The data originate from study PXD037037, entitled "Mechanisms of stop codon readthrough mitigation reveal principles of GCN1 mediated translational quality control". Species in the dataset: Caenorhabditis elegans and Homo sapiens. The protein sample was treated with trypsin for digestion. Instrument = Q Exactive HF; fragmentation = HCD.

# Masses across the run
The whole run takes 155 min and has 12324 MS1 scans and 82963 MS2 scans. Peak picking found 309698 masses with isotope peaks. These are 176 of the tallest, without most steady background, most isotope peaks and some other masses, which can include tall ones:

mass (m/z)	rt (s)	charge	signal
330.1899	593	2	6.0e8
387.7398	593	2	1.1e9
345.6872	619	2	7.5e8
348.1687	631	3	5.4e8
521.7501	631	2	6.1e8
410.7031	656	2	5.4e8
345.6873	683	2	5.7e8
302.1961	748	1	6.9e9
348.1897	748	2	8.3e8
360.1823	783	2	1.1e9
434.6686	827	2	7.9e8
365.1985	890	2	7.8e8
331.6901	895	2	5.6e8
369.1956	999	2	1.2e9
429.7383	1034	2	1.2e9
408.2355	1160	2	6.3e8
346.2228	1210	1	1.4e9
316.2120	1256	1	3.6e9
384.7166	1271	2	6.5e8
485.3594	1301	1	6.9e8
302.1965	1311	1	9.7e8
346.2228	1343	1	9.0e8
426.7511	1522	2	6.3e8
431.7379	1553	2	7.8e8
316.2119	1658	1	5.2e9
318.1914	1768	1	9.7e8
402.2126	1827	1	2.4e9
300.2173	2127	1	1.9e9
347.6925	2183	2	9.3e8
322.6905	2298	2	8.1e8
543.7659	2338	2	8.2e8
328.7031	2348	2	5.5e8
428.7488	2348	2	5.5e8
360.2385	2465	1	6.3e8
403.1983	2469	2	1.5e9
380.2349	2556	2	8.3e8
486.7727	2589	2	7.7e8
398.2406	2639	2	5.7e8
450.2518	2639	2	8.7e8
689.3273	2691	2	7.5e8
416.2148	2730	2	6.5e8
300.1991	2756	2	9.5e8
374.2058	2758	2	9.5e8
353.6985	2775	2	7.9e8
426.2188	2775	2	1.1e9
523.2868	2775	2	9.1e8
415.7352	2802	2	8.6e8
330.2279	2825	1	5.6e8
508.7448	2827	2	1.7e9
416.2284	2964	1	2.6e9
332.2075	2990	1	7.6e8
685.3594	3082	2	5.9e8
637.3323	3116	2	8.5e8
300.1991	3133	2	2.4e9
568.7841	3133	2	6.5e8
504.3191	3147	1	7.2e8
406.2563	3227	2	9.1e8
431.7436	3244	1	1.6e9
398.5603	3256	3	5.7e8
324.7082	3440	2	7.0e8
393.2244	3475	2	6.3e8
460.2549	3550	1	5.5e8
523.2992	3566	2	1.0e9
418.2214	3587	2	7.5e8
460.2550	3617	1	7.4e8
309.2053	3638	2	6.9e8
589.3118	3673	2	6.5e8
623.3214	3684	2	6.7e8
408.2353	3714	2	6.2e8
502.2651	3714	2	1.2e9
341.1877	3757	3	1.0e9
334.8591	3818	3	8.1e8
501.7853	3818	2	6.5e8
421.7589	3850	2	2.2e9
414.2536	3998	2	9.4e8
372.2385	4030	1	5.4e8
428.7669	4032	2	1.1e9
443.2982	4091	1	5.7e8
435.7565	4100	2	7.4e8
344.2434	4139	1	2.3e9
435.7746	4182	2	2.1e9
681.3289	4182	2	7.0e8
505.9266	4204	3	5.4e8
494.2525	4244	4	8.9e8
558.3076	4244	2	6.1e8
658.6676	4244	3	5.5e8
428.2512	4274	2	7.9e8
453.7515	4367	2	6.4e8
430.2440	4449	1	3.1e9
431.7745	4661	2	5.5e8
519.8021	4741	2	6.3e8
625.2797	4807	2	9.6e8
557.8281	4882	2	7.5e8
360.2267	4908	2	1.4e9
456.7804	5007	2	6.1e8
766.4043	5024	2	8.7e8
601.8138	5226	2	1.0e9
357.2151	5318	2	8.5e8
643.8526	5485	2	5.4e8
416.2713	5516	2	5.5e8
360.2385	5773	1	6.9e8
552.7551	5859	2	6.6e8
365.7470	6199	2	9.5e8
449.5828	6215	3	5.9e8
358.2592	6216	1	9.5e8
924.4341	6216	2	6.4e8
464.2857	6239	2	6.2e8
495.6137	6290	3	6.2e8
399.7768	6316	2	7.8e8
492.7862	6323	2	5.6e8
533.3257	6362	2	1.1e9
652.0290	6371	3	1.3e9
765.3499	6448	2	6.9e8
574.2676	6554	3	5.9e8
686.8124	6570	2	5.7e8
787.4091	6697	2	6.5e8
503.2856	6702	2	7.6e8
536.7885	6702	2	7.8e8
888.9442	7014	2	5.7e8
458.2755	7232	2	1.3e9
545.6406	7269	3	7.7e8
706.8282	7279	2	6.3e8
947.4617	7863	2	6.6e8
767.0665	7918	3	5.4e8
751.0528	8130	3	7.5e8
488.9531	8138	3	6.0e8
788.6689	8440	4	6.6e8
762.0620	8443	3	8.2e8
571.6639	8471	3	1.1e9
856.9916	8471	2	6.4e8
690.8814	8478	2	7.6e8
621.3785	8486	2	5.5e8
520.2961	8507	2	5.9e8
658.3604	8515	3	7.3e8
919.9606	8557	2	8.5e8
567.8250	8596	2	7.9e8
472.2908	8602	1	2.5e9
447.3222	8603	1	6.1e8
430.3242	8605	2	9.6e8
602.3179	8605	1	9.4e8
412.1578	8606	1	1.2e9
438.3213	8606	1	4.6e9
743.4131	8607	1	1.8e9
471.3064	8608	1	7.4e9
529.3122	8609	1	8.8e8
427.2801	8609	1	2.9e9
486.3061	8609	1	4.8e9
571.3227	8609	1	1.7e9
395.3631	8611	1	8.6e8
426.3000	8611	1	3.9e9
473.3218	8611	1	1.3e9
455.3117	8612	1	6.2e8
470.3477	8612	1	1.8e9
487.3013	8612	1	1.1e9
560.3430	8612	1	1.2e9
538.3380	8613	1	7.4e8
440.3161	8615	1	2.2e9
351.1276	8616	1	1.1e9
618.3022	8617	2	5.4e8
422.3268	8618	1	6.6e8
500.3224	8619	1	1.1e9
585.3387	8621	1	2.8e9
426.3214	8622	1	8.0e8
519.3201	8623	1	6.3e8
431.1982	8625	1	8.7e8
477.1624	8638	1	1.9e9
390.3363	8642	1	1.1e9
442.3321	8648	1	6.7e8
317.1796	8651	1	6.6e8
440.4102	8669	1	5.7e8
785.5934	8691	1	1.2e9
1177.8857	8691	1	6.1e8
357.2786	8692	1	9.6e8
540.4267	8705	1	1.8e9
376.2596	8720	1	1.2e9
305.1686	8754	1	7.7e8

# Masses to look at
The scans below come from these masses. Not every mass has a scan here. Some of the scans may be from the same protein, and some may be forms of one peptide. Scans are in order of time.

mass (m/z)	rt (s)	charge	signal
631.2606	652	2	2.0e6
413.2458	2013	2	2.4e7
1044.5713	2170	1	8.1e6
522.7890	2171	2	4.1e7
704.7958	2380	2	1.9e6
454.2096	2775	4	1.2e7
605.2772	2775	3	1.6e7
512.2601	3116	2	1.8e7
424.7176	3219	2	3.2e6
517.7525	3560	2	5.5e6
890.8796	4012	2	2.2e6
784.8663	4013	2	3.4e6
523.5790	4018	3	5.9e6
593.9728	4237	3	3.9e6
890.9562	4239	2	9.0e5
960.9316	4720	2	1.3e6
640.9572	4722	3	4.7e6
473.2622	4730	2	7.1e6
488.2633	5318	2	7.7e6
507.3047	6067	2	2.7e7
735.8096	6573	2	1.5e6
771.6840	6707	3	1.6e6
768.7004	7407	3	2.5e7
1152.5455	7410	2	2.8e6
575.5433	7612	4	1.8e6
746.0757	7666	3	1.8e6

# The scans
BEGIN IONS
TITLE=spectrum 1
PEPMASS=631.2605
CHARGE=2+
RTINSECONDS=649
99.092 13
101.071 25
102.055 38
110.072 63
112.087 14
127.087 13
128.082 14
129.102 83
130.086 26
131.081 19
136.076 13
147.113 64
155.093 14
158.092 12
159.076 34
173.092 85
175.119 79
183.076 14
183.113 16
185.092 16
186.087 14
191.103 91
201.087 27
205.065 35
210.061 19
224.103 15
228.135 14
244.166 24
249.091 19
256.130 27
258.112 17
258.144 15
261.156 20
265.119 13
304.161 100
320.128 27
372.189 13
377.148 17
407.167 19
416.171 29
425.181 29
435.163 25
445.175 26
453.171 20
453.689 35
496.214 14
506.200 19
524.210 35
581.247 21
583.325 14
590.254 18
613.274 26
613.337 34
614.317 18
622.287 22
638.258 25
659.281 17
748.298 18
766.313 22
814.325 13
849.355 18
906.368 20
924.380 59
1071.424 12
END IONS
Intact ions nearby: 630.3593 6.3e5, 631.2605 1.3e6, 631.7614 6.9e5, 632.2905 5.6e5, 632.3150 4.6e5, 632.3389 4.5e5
Likeliest peptide: EADHANQTGM[Oxidation]TA (0.99)
Fragment matches: immonium Q at 101.071, a1 at 102.055, immonium H at 110.072, int(TG-CO) at 131.081, int(AN-CO) at 158.092, int(TG) at 159.076, a2 at 173.092, b2-H2O at 183.076, int(AN) at 186.087, y2 at 191.103, b2 at 201.087, int(GM[Oxidation]) at 205.065, int(M[Oxidation]T) at 249.091, y3-H2O at 320.128, y4-H2O at 377.148, b8-H2O++ at 425.181, b4-H2O at 435.163, b4 at 453.171, b9-H2O++ at 453.689, y5 at 496.214, b5-H2O at 506.200, b5 at 524.210, b6 at 638.258, b7-H2O at 748.298, b7 at 766.313, b8-H2O at 849.355, b9-H2O at 906.368, b9 at 924.380, b10 at 1071.424

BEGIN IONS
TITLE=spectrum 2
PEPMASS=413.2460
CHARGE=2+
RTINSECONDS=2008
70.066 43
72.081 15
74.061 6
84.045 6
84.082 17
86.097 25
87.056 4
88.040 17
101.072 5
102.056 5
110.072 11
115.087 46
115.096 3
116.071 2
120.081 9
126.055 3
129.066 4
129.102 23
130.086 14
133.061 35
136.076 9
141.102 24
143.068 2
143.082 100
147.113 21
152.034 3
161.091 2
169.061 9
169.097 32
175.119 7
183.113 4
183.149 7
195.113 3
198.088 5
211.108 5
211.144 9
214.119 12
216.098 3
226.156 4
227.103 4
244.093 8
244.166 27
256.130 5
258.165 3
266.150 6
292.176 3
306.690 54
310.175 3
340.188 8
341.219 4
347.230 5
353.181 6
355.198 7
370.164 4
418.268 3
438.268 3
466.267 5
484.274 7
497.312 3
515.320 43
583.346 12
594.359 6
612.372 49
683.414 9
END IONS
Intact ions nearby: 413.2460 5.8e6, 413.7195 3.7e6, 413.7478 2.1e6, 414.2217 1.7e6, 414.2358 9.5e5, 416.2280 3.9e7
Likeliest peptide: AAAPPASLK (0.99)
Fragment matches: immonium P at 70.066, immonium K-NH3 at 84.082, immonium L/I at 86.097, a2 at 115.087, y1-H2O at 129.102, y1-NH3 at 130.086, int(AP-CO) at 141.102, b2 at 143.082, y1 at 147.113, int(AP) at 169.097, int(PP) at 195.113, b3 at 214.119, int(PAS) at 256.130, y5++ at 258.165, int(APP) at 266.150, y6++ at 306.690, y3 at 347.230, int(PPAS) at 353.181, y4 at 418.268, int(PPASL) at 466.267, y5-H2O at 497.312, y5 at 515.320, y6-H2O at 594.359, y6 at 612.372, y7 at 683.414

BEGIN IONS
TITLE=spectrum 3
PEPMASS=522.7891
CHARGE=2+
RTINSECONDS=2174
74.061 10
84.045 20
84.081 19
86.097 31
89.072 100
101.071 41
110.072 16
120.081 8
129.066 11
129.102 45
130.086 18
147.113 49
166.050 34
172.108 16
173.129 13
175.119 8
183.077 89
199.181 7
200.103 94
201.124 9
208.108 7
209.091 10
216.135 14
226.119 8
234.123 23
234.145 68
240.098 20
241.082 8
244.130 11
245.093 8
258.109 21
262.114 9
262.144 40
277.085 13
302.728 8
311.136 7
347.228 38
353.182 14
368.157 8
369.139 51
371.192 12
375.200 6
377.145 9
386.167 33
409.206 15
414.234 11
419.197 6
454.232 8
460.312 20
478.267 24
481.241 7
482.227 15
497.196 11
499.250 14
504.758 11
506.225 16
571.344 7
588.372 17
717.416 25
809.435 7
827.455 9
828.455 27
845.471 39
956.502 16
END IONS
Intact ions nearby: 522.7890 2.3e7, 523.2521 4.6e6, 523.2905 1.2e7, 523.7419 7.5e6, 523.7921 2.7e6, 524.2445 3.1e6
Likeliest peptide: AQQEQLLSK (0.99)
Fragment matches: immonium E-H2O at 84.045, immonium K-NH3 at 84.081, immonium L/I at 86.097, immonium Q at 101.071, y1-H2O at 129.102, y1-NH3 at 130.086, y1 at 147.113, a2 at 172.108, int(LS-CO) at 173.129, b2-NH3 at 183.077, b2 at 200.103, int(LS) at 201.124, y2-H2O at 216.135, y2 at 234.145, int(QE-H2O) at 240.098, int(QE) at 258.109, b3-NH3 at 311.136, y3 at 347.228, int(EQL-H2O) at 353.182, int(QQE-H2O) at 368.157, int(EQL) at 371.192, int(QQE) at 386.167, y7-H2O++ at 414.234, y4 at 460.312, y8-H2O++ at 478.267, int(QEQL) at 499.250, y5-NH3 at 571.344, y5 at 588.372, y6 at 717.416, y7-H2O at 827.455, y7-NH3 at 828.455, y7 at 845.471, y8-NH3 at 956.502

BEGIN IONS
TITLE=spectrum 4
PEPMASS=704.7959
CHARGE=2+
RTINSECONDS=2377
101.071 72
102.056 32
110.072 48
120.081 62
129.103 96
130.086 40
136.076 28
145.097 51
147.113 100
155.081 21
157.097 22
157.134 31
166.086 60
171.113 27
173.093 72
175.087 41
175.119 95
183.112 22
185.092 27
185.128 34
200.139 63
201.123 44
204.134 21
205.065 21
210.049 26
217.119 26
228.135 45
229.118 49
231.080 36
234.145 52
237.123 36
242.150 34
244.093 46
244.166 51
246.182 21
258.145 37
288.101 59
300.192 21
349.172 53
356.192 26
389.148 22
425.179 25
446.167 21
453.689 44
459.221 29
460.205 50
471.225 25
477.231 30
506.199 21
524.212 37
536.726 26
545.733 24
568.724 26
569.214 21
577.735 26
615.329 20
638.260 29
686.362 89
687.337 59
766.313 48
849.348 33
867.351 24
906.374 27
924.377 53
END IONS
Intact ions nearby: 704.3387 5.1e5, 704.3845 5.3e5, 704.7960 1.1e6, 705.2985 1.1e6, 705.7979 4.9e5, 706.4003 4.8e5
Relative to scan 1, the neutral mass is about 147.07 Da heavier. Recurring here: scan 1's b5, b6, b7 and b9.
Likeliest peptide: EADHANQTGM[Oxidation]TAF (0.99)
Fragment matches: immonium Q at 101.071, a1 at 102.056, immonium H at 110.072, immonium F at 120.081, y1 at 166.086, a2 at 173.093, y2 at 237.123, b8-H2O++ at 425.179, b9-H2O++ at 453.689, b5-H2O at 506.199, b5 at 524.212, b11-H2O++ at 577.735, b6 at 638.260, b7 at 766.313, b8-H2O at 849.348, b8 at 867.351, b9-H2O at 906.374, b9 at 924.377

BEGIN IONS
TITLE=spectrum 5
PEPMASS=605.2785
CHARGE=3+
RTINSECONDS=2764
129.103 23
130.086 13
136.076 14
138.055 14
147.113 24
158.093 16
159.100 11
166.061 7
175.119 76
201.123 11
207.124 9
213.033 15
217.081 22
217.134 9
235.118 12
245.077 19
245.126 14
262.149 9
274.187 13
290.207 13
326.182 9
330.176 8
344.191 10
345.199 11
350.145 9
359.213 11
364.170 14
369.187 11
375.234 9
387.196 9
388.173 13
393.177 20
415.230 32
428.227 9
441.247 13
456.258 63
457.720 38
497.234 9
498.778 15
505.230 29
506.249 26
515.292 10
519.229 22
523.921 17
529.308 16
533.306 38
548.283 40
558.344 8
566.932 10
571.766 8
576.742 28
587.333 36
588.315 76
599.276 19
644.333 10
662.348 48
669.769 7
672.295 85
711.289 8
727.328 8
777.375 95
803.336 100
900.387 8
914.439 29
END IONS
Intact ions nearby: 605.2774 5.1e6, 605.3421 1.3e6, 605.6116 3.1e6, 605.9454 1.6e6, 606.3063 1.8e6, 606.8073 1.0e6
Likeliest peptide: DEVRGDMPHDEGTLSR (0.99)
Fragment matches: y1-NH3 at 158.093, y1 at 175.119, int(LS) at 201.123, int(PH-CO) at 207.124, a2 at 217.081, int(PH) at 235.118, b2 at 245.077, y2-NH3 at 245.126, y2 at 262.149, int(PHD) at 350.145, y3 at 375.234, int(VRGD) at 428.227, y8++ at 457.720, y9++ at 506.249, y5-H2O at 515.292, b9++ at 519.229, y14+++ at 523.921, y5 at 533.306, y15+++ at 566.932, y10++ at 571.766, b10++ at 576.742, parent-H2O+++ at 599.276, y6-H2O at 644.333, y6 at 662.348, b12++ at 669.769, b6 at 672.295, b13-H2O++ at 711.289, y13-NH3++ at 727.328, y7 at 777.375, b7 at 803.336, b8 at 900.387, y8 at 914.439

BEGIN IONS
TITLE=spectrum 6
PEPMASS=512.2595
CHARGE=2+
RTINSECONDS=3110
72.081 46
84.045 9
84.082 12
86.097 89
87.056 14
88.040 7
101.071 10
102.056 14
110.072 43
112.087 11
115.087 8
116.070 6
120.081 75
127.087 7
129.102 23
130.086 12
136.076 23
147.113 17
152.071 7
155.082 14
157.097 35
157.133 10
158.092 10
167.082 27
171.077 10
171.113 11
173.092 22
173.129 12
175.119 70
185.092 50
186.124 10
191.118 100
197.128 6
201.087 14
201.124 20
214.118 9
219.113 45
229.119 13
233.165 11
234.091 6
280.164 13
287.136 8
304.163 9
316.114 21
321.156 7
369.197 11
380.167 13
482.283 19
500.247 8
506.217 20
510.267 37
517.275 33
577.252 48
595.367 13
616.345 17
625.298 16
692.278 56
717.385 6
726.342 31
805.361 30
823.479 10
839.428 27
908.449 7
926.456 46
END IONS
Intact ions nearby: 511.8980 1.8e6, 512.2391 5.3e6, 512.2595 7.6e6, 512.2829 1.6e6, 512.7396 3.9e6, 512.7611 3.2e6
Likeliest peptide: PSLTDATYR (0.99)
Fragment matches: immonium L/I at 86.097, immonium D at 88.040, immonium R-NH3 at 112.087, immonium Y at 136.076, a2 at 157.097, y1-NH3 at 158.092, b2-H2O at 167.082, y1 at 175.119, b2 at 185.092, b3-H2O at 280.164, y2-NH3 at 321.156, y4 at 510.267, y5 at 625.298, y6 at 726.342, y7 at 839.428, y8-H2O at 908.449, y8 at 926.456

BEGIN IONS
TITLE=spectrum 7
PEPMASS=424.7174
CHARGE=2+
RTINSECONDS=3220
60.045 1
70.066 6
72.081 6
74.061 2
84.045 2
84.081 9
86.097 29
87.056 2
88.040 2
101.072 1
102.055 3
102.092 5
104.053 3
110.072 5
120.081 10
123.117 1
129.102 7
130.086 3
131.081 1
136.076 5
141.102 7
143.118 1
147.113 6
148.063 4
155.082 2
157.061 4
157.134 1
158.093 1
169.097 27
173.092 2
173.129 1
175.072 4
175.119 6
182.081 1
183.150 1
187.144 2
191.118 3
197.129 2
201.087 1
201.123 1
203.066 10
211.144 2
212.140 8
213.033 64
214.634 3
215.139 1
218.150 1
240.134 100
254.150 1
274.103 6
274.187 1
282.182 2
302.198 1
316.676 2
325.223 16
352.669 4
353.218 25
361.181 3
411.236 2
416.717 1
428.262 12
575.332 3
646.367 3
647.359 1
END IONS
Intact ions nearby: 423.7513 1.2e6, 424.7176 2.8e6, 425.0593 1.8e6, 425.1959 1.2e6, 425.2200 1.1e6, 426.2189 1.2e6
Likeliest peptide: SDAFPGVR (0.99)
Fragment matches: a1 at 60.045, immonium P at 70.066, immonium V at 72.081, immonium D at 88.040, immonium F at 120.081, y1-NH3 at 158.093, a2 at 175.072, y1 at 175.119, b2 at 203.066, y4++ at 214.634, y4++ isotope at 215.139, b3 at 274.103, y2 at 274.187, y4-NH3 at 411.236, y4 at 428.262, y5 at 575.332, y6 at 646.367

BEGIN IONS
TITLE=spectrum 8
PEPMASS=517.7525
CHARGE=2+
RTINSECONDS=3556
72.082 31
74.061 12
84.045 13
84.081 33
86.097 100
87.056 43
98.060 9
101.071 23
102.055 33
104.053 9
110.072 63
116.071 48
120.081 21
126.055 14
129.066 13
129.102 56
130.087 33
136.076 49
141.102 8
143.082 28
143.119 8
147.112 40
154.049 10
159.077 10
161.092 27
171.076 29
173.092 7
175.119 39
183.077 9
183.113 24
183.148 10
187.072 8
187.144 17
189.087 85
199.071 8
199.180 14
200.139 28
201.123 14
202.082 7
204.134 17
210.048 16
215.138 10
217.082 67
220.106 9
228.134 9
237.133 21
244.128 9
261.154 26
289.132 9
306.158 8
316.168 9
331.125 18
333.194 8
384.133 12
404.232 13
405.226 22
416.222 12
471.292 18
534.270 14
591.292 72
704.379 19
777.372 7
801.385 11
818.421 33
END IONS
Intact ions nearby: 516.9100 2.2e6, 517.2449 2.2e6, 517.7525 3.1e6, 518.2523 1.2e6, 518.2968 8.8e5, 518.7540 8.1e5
Likeliest peptide: SENLGEVMR (0.99)
Fragment matches: immonium V at 72.082, immonium E-H2O at 84.045, immonium L/I at 86.097, immonium N at 87.056, immonium E at 102.055, immonium M at 104.053, y1 at 175.119, a2 at 189.087, b2-H2O at 199.071, b2 at 217.082, y2-NH3 at 289.132, y2 at 306.158, b3 at 331.125, y3 at 405.226, y4 at 534.270, y5 at 591.292, y6 at 704.379, y7-NH3 at 801.385, y7 at 818.421

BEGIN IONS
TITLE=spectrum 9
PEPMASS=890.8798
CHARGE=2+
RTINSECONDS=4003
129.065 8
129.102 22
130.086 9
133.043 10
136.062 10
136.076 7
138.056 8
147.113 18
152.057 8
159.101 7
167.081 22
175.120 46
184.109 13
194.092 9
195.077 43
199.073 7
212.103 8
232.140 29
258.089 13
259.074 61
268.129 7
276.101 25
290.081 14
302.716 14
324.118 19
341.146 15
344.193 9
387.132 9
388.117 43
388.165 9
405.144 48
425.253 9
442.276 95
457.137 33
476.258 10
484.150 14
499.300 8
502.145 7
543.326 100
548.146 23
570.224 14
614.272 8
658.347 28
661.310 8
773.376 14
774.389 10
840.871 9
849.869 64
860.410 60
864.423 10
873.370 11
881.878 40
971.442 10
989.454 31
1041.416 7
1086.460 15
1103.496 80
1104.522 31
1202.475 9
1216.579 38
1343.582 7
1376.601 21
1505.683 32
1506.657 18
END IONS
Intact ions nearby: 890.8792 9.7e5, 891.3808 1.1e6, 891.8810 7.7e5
Likeliest peptide: QM[Oxidation]EC[Carbamidomethyl]LNESDDTPLGR (0.99)
Fragment matches: immonium C(cam) at 133.043, y1 at 175.120, b2-CH4SO at 212.103, y2 at 232.140, b2-H2O at 258.089, b2-NH3 at 259.074, b2 at 276.101, int(EC[Carbamidomethyl]) at 290.081, b3-CH4SO at 341.146, b3-H2O at 387.132, b3-NH3 at 388.117, int(C[Carbamidomethyl]LN) at 388.165, b3 at 405.144, y4-NH3 at 425.253, y4 at 442.276, y5 at 543.326, b4-NH3 at 548.146, y6 at 658.347, y7 at 773.376, y8 at 860.410, parent-H2O++ at 881.878, y9-H2O at 971.442, y9 at 989.454, y10-NH3 at 1086.460, y10 at 1103.496, y11 at 1216.579, y12 at 1376.601

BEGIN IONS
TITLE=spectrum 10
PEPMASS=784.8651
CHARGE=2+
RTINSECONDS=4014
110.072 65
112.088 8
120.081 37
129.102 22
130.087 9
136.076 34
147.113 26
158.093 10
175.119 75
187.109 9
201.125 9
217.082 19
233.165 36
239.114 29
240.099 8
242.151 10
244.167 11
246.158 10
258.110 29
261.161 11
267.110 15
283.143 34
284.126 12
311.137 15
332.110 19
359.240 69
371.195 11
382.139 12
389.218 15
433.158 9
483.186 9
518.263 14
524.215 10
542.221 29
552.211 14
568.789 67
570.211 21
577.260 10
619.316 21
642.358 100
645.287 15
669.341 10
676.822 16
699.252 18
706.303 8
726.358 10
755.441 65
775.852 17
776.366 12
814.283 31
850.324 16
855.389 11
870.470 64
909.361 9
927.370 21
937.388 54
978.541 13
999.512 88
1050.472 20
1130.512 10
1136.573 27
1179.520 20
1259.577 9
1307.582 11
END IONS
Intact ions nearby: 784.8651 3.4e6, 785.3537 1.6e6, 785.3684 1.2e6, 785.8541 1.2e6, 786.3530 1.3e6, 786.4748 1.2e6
Likeliest peptide: TDDTHEDLPADIAR (0.99)
Fragment matches: immonium H at 110.072, immonium R-NH3 at 112.088, y1-NH3 at 158.093, y1 at 175.119, b2 at 217.082, int(TH) at 239.114, y2 at 246.158, int(HE) at 267.110, int(PAD) at 284.126, b3 at 332.110, y3 at 359.240, int(ADIA) at 371.195, int(HED) at 382.139, b4 at 433.158, int(DTHE) at 483.186, a5 at 542.221, b5-H2O at 552.211, y10++ at 568.789, b5 at 570.211, y11++ at 619.316, y6 at 642.358, y12++ at 676.822, b6 at 699.252, y7 at 755.441, parent-H2O++ at 775.852, b7 at 814.283, y8 at 870.470, b8-H2O at 909.361, b8 at 927.370, y9 at 999.512, y10 at 1136.573

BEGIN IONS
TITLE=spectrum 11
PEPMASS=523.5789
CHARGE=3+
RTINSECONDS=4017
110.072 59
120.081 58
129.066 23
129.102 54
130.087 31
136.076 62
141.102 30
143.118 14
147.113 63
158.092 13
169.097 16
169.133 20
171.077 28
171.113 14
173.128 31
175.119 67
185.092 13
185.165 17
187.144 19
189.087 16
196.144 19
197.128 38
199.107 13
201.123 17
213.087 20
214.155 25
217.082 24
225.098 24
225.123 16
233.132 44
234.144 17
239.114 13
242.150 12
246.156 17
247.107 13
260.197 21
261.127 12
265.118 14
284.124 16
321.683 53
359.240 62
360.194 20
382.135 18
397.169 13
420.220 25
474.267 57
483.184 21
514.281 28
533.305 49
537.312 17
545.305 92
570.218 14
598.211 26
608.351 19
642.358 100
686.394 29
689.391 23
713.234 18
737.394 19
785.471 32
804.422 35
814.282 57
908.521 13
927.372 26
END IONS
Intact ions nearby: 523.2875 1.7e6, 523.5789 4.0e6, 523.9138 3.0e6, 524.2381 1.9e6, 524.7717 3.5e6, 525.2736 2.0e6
The same neutral mass as scan 10, in a different charge state and at about the same time. Shared peaks include that scan's b2, b5, b7, b8, y1, y2, y3 and y6.
Likeliest peptide: TDDTHEDLPADIAR (0.99)
Fragment matches: immonium H at 110.072, y1-NH3 at 158.092, y1 at 175.119, a2 at 189.087, b2 at 217.082, y2 at 246.156, int(PAD) at 284.124, y6++ at 321.683, y3 at 359.240, int(HED) at 382.135, y4 at 474.267, int(DTHE) at 483.184, y5 at 545.305, b5 at 570.218, y6 at 642.358, b7 at 814.282, b8 at 927.372

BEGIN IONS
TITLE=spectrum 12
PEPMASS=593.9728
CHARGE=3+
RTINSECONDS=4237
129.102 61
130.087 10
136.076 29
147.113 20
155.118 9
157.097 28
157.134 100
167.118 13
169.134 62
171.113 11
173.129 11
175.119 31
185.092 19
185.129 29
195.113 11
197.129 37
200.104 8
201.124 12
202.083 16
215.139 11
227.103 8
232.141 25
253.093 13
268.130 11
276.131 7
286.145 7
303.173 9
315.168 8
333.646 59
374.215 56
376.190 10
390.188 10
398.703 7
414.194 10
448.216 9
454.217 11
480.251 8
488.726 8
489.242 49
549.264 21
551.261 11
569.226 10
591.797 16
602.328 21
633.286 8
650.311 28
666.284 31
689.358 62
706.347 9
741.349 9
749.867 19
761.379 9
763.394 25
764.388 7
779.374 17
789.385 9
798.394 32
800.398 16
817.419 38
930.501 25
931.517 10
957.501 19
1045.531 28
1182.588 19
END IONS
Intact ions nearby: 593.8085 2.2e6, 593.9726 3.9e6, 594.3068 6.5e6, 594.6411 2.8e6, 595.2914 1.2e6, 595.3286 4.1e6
Likeliest peptide: ALPSTQHDIQSLDAQR (0.99)
Fragment matches: int(PS-CO) at 157.097, a2 at 157.134, b2-H2O at 167.118, int(SL-CO) at 173.129, y1 at 175.119, int(PS) at 185.092, b2 at 185.129, int(AQ) at 200.104, int(SL) at 201.124, int(HD) at 253.093, y3 at 374.215, y4 at 489.242, int(PSTQH) at 551.261, y10++ at 591.797, y5 at 602.328, int(PSTQHD) at 666.284, y6 at 689.358, y12++ at 706.347, y13-NH3++ at 741.349, y13++ at 749.867, y14-H2O++ at 789.385, y14++ at 798.394, y7-NH3 at 800.398, y7 at 817.419, y8 at 930.501, y9 at 1045.531, y10 at 1182.588

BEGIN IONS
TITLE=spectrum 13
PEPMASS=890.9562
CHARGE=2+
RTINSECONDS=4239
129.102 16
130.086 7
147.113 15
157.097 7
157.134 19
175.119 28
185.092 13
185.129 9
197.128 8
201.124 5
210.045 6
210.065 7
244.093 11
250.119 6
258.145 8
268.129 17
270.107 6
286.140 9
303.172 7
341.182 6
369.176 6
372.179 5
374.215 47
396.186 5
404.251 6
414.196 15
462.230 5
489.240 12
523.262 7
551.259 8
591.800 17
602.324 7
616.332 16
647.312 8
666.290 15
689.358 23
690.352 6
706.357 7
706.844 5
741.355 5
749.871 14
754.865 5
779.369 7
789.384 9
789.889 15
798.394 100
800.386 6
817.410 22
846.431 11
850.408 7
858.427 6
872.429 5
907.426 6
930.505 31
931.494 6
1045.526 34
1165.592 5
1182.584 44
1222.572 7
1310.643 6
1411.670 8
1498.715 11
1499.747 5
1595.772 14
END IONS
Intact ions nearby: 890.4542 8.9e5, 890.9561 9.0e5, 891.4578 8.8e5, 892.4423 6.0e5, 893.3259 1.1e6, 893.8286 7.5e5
Likeliest peptide: ALPSTQHDIQSLDAQR at M+1 (0.99)
Fragment matches: int(PS-CO) at 157.097, a2 at 157.134, y1 at 175.119, int(PS) at 185.092, b2 at 185.129, int(SL) at 201.124, int(PST-H2O) at 268.129, int(PST) at 286.140, y2 at 303.172, y3 at 374.215, int(PSTQ) at 414.196, y4 at 489.240, y9++ at 523.262, int(PSTQH) at 551.259, y10++ at 591.800, y5 at 602.324, y11-NH3++ at 647.312, y6 at 689.358, y12++ at 706.357, y13-NH3++ at 741.355, y13++ at 749.871, y14-H2O++ at 789.384, y14-NH3++ at 789.889, y14++ at 798.394, y7-NH3 at 800.386, y7 at 817.410, y15-NH3++ at 846.431, b8 at 850.408, y8 at 930.505, y9 at 1045.526, y10 at 1182.584, y11 at 1310.643, y12 at 1411.670, y13 at 1498.715, y14 at 1595.772

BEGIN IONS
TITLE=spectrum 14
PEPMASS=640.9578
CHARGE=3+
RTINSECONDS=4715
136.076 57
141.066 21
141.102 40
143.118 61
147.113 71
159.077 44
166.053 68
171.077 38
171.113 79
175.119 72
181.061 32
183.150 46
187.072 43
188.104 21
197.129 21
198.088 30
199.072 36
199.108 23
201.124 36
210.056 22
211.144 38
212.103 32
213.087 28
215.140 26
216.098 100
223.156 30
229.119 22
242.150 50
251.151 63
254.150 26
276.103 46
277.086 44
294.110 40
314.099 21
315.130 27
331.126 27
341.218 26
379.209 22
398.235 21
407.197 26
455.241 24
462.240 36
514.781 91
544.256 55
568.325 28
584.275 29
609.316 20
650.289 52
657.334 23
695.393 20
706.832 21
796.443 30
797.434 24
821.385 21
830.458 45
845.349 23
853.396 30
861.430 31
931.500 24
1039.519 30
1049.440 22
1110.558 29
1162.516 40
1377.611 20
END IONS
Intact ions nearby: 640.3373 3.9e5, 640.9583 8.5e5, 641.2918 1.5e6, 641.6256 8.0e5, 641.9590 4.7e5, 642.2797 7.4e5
Likeliest peptide: TNDQDRDSQGFIHLQM[Oxidation] (0.99)
Fragment matches: y1 at 166.053, a2 at 188.104, b2-H2O at 198.088, b2-NH3 at 199.072, b2 at 216.098, y2-H2O at 276.103, y2-NH3 at 277.086, y2 at 294.110, b3-NH3 at 314.099, b3 at 331.126, int(HLQ) at 379.209, y3 at 407.197, int(GFIH) at 455.241, y4 at 544.256, y5 at 657.334, y7-CH4SO at 797.434, y14-CH4SO++ at 821.385, b7 at 845.349, y14++ at 853.396, y7 at 861.430, b12 at 1377.611

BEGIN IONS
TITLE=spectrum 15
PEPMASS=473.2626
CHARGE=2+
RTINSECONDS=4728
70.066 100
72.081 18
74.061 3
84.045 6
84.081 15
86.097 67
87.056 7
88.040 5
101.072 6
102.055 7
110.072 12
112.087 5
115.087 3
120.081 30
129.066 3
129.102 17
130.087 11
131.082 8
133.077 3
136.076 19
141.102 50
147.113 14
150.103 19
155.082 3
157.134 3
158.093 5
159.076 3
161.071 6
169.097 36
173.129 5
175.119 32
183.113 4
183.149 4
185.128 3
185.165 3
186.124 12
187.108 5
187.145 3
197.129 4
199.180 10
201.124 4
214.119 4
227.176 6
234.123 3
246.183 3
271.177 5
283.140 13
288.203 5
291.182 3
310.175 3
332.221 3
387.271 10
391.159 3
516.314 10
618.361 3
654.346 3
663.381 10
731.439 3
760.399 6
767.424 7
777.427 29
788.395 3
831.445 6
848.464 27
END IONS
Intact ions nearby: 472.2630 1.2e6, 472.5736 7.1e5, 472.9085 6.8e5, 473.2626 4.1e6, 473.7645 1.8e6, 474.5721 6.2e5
Likeliest peptide: PANFEVLR (0.99)
Fragment matches: immonium P at 70.066, immonium V at 72.081, immonium E-H2O at 84.045, immonium L/I at 86.097, immonium N at 87.056, immonium E at 102.055, immonium R-NH3 at 112.087, immonium F at 120.081, a2 at 141.102, y1-NH3 at 158.093, b2 at 169.097, y1 at 175.119, y2-NH3 at 271.177, b3 at 283.140, y2 at 288.203, y3 at 387.271, int(NFE) at 391.159, y4 at 516.314, y5 at 663.381, y6-NH3 at 760.399, y6 at 777.427, y7 at 848.464

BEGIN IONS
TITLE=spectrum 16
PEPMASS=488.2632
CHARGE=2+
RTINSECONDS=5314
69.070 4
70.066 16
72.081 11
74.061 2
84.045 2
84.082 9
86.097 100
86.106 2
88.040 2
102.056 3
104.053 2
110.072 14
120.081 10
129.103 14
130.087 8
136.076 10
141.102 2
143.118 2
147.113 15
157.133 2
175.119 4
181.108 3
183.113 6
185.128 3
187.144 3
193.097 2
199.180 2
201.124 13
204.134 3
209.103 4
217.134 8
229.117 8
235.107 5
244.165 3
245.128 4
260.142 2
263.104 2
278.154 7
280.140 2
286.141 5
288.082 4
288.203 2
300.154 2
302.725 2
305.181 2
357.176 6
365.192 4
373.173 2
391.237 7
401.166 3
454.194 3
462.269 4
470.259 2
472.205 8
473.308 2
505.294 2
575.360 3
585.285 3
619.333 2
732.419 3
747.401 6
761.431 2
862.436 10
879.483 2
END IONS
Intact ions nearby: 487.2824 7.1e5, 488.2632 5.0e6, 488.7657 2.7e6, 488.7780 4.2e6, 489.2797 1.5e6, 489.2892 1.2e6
Likeliest peptide: IDGDLALMK (0.99)
Fragment matches: immonium K-NH3 at 84.082, immonium L/I at 86.097, immonium D at 88.040, immonium M at 104.053, y1-H2O at 129.103, y1-NH3 at 130.087, y1 at 147.113, int(LA-CO) at 157.133, int(LA) at 185.128, a2 at 201.124, b2 at 229.117, y2-H2O at 260.142, y2 at 278.154, b3 at 286.141, int(DGD) at 288.082, int(DLA) at 300.154, int(GDLA) at 357.176, a4 at 373.173, y3 at 391.237, b4 at 401.166, y4 at 462.269, y5 at 575.360, b6 at 585.285, y7 at 747.401, y8 at 862.436

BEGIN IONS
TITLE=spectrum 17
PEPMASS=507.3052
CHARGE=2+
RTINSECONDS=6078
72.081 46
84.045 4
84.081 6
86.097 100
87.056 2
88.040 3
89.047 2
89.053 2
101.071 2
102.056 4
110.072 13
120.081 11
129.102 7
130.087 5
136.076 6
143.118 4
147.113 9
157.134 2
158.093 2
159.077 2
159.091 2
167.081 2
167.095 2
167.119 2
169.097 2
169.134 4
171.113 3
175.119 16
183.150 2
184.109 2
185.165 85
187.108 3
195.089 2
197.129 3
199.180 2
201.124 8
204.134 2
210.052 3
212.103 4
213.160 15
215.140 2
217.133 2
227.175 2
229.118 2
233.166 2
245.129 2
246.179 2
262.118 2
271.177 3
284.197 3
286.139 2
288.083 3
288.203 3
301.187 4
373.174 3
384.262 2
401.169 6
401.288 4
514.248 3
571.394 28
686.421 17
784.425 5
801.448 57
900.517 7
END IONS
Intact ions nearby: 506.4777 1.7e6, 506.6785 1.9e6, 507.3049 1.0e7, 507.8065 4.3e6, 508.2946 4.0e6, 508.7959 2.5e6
Likeliest peptide: no peptide assigned

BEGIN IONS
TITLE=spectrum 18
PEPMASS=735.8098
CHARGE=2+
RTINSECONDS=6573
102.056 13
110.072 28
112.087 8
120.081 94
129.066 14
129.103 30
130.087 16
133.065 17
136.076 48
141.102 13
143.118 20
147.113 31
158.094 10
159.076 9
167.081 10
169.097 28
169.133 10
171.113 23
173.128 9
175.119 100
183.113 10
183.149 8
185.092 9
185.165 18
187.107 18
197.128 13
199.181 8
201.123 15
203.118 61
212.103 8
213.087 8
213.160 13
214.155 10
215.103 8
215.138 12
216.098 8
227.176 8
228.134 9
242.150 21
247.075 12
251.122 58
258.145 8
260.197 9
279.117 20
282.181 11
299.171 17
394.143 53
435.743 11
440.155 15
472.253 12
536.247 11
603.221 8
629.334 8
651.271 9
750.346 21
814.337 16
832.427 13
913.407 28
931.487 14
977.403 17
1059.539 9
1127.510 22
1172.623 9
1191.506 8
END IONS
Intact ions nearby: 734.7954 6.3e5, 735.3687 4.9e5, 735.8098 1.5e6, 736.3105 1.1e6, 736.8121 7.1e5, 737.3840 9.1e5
Likeliest peptide: FMDVYYDVM[Oxidation]DR at M+1 (0.99)
Fragment matches: immonium R-NH3 at 112.087, immonium F at 120.081, immonium Y at 136.076, y1-NH3 at 158.094, y1 at 175.119, a2 at 251.122, b2 at 279.117, b3 at 394.143, y4-CH4SO at 472.253, y4 at 536.247, y5 at 651.271, y6-CH4SO at 750.346, y6 at 814.337, y7-CH4SO at 913.407, y7 at 977.403, y9 at 1191.506

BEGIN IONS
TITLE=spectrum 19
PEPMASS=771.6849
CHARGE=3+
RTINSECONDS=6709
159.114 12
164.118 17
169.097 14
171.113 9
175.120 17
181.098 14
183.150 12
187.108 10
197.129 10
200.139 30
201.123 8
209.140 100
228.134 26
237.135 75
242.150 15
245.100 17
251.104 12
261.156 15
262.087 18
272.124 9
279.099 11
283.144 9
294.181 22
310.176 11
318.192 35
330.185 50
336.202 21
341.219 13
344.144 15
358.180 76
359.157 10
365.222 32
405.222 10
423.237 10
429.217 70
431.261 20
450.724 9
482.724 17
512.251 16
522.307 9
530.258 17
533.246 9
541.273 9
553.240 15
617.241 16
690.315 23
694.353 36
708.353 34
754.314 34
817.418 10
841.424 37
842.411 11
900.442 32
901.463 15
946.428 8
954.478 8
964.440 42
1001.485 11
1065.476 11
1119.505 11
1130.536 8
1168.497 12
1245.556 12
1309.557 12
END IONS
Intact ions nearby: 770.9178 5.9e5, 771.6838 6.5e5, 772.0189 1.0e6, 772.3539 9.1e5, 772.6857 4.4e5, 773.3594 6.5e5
Likeliest peptide: HVVSVGDFYDETPLHC[Carbamidomethyl]M[Oxidation]YK (0.99)
Fragment matches: a2 at 209.140, b2 at 237.135, int(VGD) at 272.124, y2 at 310.176, b3-H2O at 318.192, b3 at 336.202, int(SVGD) at 359.157, b4-H2O at 405.222, b4 at 423.237, y7-CH4SO++ at 450.724, y7++ at 482.724, b5 at 522.307, y8++ at 533.246, y4 at 617.241, b7 at 694.353, b8 at 841.424, y7-CH4SO at 900.442, y7 at 964.440, y8-CH4SO at 1001.485, y8 at 1065.476, b10 at 1119.505, y9-CH4SO at 1130.536, y10-CH4SO at 1245.556, y10 at 1309.557

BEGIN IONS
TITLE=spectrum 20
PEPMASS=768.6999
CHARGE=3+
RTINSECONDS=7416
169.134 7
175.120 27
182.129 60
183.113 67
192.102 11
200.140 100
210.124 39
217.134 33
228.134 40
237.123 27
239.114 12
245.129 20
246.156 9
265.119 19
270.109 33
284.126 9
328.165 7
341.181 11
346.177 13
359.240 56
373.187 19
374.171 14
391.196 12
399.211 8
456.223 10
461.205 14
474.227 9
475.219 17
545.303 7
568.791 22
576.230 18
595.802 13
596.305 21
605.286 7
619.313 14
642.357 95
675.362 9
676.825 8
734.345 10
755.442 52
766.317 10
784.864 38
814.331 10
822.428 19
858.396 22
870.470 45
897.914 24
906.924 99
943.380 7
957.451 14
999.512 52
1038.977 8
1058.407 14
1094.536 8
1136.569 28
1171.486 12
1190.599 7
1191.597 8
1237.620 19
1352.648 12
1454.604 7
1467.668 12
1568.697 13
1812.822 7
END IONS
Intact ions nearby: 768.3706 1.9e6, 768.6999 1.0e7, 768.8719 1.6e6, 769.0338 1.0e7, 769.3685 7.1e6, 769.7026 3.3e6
Relative to scan 10, this peptide measures about 735.36 Da heavier. Recurring here: scan 10's y6, y7, y8, y9, y10, y10++, y11++ and y12++.
Likeliest peptide: QVYTPFTDDTHEDLPADIAR (0.99)
Fragment matches: y1 at 175.120, a2 at 200.140, b2-H2O at 210.124, int(PF-CO) at 217.134, b2 at 228.134, int(YT-CO) at 237.123, int(TH) at 239.114, int(PF) at 245.129, y2 at 246.156, int(YT) at 265.119, int(PAD) at 284.126, int(TPF-H2O) at 328.165, int(TPF) at 346.177, y3 at 359.240, b3-H2O at 373.187, b3-NH3 at 374.171, b3 at 391.196, int(PFTD) at 461.205, b4-NH3 at 475.219, y5 at 545.303, y10++ at 568.791, int(PFTDD) at 576.230, y11++ at 619.313, y6 at 642.357, y12++ at 676.825, y13++ at 734.345, y7 at 755.442, b13-H2O++ at 766.317, y14++ at 784.864, y15++ at 858.396, y8 at 870.470, y16-H2O++ at 897.914, y16++ at 906.924, y17++ at 957.451, y9 at 999.512, y18++ at 1038.977, y10 at 1136.569, y11 at 1237.620, y12 at 1352.648, y13 at 1467.668, y16 at 1812.822

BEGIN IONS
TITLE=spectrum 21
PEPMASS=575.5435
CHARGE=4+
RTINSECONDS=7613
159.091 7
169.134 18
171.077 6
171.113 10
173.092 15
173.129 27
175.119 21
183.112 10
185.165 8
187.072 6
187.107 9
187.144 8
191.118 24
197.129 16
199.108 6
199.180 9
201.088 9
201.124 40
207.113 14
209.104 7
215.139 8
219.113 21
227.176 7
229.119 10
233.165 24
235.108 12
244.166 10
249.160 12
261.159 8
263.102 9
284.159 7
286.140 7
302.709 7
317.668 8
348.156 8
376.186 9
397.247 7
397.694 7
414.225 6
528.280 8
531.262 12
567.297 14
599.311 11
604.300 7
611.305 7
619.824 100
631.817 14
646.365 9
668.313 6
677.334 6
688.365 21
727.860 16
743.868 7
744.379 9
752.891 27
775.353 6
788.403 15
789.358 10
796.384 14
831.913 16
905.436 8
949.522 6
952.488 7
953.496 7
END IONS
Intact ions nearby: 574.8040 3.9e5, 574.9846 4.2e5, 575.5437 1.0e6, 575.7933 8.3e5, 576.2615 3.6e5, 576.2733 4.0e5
Likeliest peptide: LFDLFAHTDPHRSDAFPGVR at M+1 (0.99)
Fragment matches: y1 at 175.119, a2 at 233.165, b2 at 261.159, b3 at 376.186, y14+++ at 531.262, y11-NH3++ at 611.305, y11++ at 619.824, y6 at 646.365, y12++ at 677.334, y13++ at 727.860, y14++ at 796.384, y15++ at 831.913, y16++ at 905.436

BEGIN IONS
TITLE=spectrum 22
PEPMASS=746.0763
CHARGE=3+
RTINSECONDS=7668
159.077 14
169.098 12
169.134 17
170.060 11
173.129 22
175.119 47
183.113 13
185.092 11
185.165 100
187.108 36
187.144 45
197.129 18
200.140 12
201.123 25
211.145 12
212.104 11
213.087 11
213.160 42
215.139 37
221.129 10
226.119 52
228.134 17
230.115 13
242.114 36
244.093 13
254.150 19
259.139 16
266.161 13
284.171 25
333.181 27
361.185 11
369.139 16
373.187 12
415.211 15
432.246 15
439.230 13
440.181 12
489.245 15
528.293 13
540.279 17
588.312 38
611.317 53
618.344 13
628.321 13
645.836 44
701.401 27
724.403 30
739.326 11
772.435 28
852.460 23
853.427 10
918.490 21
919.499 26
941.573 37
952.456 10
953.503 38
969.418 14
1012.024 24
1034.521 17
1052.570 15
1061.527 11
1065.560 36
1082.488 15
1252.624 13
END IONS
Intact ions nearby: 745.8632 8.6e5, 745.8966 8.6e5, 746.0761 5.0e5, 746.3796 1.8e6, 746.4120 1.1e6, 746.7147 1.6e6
Likeliest peptide: GLGIN[Deamidated]PETVLNPTRAIGDLQR at M+1 (0.45) or GLGINPETVLN[Deamidated]PTRAIGDLQR at M+1 (0.20)
Fragment matches, taking the likeliest candidate: y1 at 175.119, a3 at 200.140, b3 at 228.134, y5 at 588.312, y6 at 701.401, y7 at 772.435

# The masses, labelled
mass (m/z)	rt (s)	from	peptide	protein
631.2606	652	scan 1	EADHANQTGM[Oxidation]TA	clik-1
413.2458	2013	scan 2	AAAPPASLK	clik-1
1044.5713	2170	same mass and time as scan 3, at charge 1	AQQEQLLSK	clic-1
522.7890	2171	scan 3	AQQEQLLSK	clic-1
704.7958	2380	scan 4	EADHANQTGM[Oxidation]TAF	clik-1
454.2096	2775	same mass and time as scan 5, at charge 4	DEVRGDMPHDEGTLSR	clik-1
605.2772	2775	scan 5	DEVRGDMPHDEGTLSR	clik-1
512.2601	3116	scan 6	PSLTDATYR	try-14
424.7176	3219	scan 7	SDAFPGVR	spl-3
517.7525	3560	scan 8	SENLGEVMR	Transmembrane 9 superfamily member (B3WFW5)
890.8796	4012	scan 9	QM[Oxidation]EC[Carbamidomethyl]LNESDDTPLGR	txl-1
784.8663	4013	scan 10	TDDTHEDLPADIAR	clik-1
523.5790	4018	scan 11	TDDTHEDLPADIAR	clik-1
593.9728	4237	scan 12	ALPSTQHDIQSLDAQR	nxt-1
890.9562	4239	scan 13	ALPSTQHDIQSLDAQR at M+1	nxt-1
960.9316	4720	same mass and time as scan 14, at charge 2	TNDQDRDSQGFIHLQM[Oxidation]	clik-1
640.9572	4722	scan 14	TNDQDRDSQGFIHLQM[Oxidation]	clik-1
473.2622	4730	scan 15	PANFEVLR	metl-9
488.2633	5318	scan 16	IDGDLALMK	try-14
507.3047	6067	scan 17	unknown	-
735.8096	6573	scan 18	FMDVYYDVM[Oxidation]DR at M+1	nxt-1
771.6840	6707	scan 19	HVVSVGDFYDETPLHC[Carbamidomethyl]M[Oxidation]YK	clc-6
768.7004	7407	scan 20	QVYTPFTDDTHEDLPADIAR	clik-1
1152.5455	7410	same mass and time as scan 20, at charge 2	QVYTPFTDDTHEDLPADIAR	clik-1
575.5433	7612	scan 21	LFDLFAHTDPHRSDAFPGVR at M+1	spl-3
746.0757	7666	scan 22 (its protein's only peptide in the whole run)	GLGIN[Deamidated]PETVLNPTRAIGDLQR at M+1 (only a guess)	tap-1, if the peptide is right (rests on one peptide)

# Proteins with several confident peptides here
- Scans 1, 2, 4, 5, 10, 11, 14 and 20: 7 peptides of Calponin-like protein OV9M (clik-1, Q23050). These scans cover residues 48-56, 230-245, 271-286, 348-367 and 379-391 of its 406 residues.
- Scans 6 and 16: 2 peptides of Peptidase S1 domain-containing protein (try-14, Q9GPA1). These scans cover residues 95-103 and 129-137 of its 279 residues.
- Scans 7 and 21: 2 peptides of sphinganine-1-phosphate aldolase (spl-3, Q966E7). These scans cover residues 158-177 of its 606 residues.
- Scans 12, 13 and 18: 2 peptides of NTF2-related export protein (nxt-1, Q9U757). These scans cover residues 23-33 and 67-82 of its 137 residues.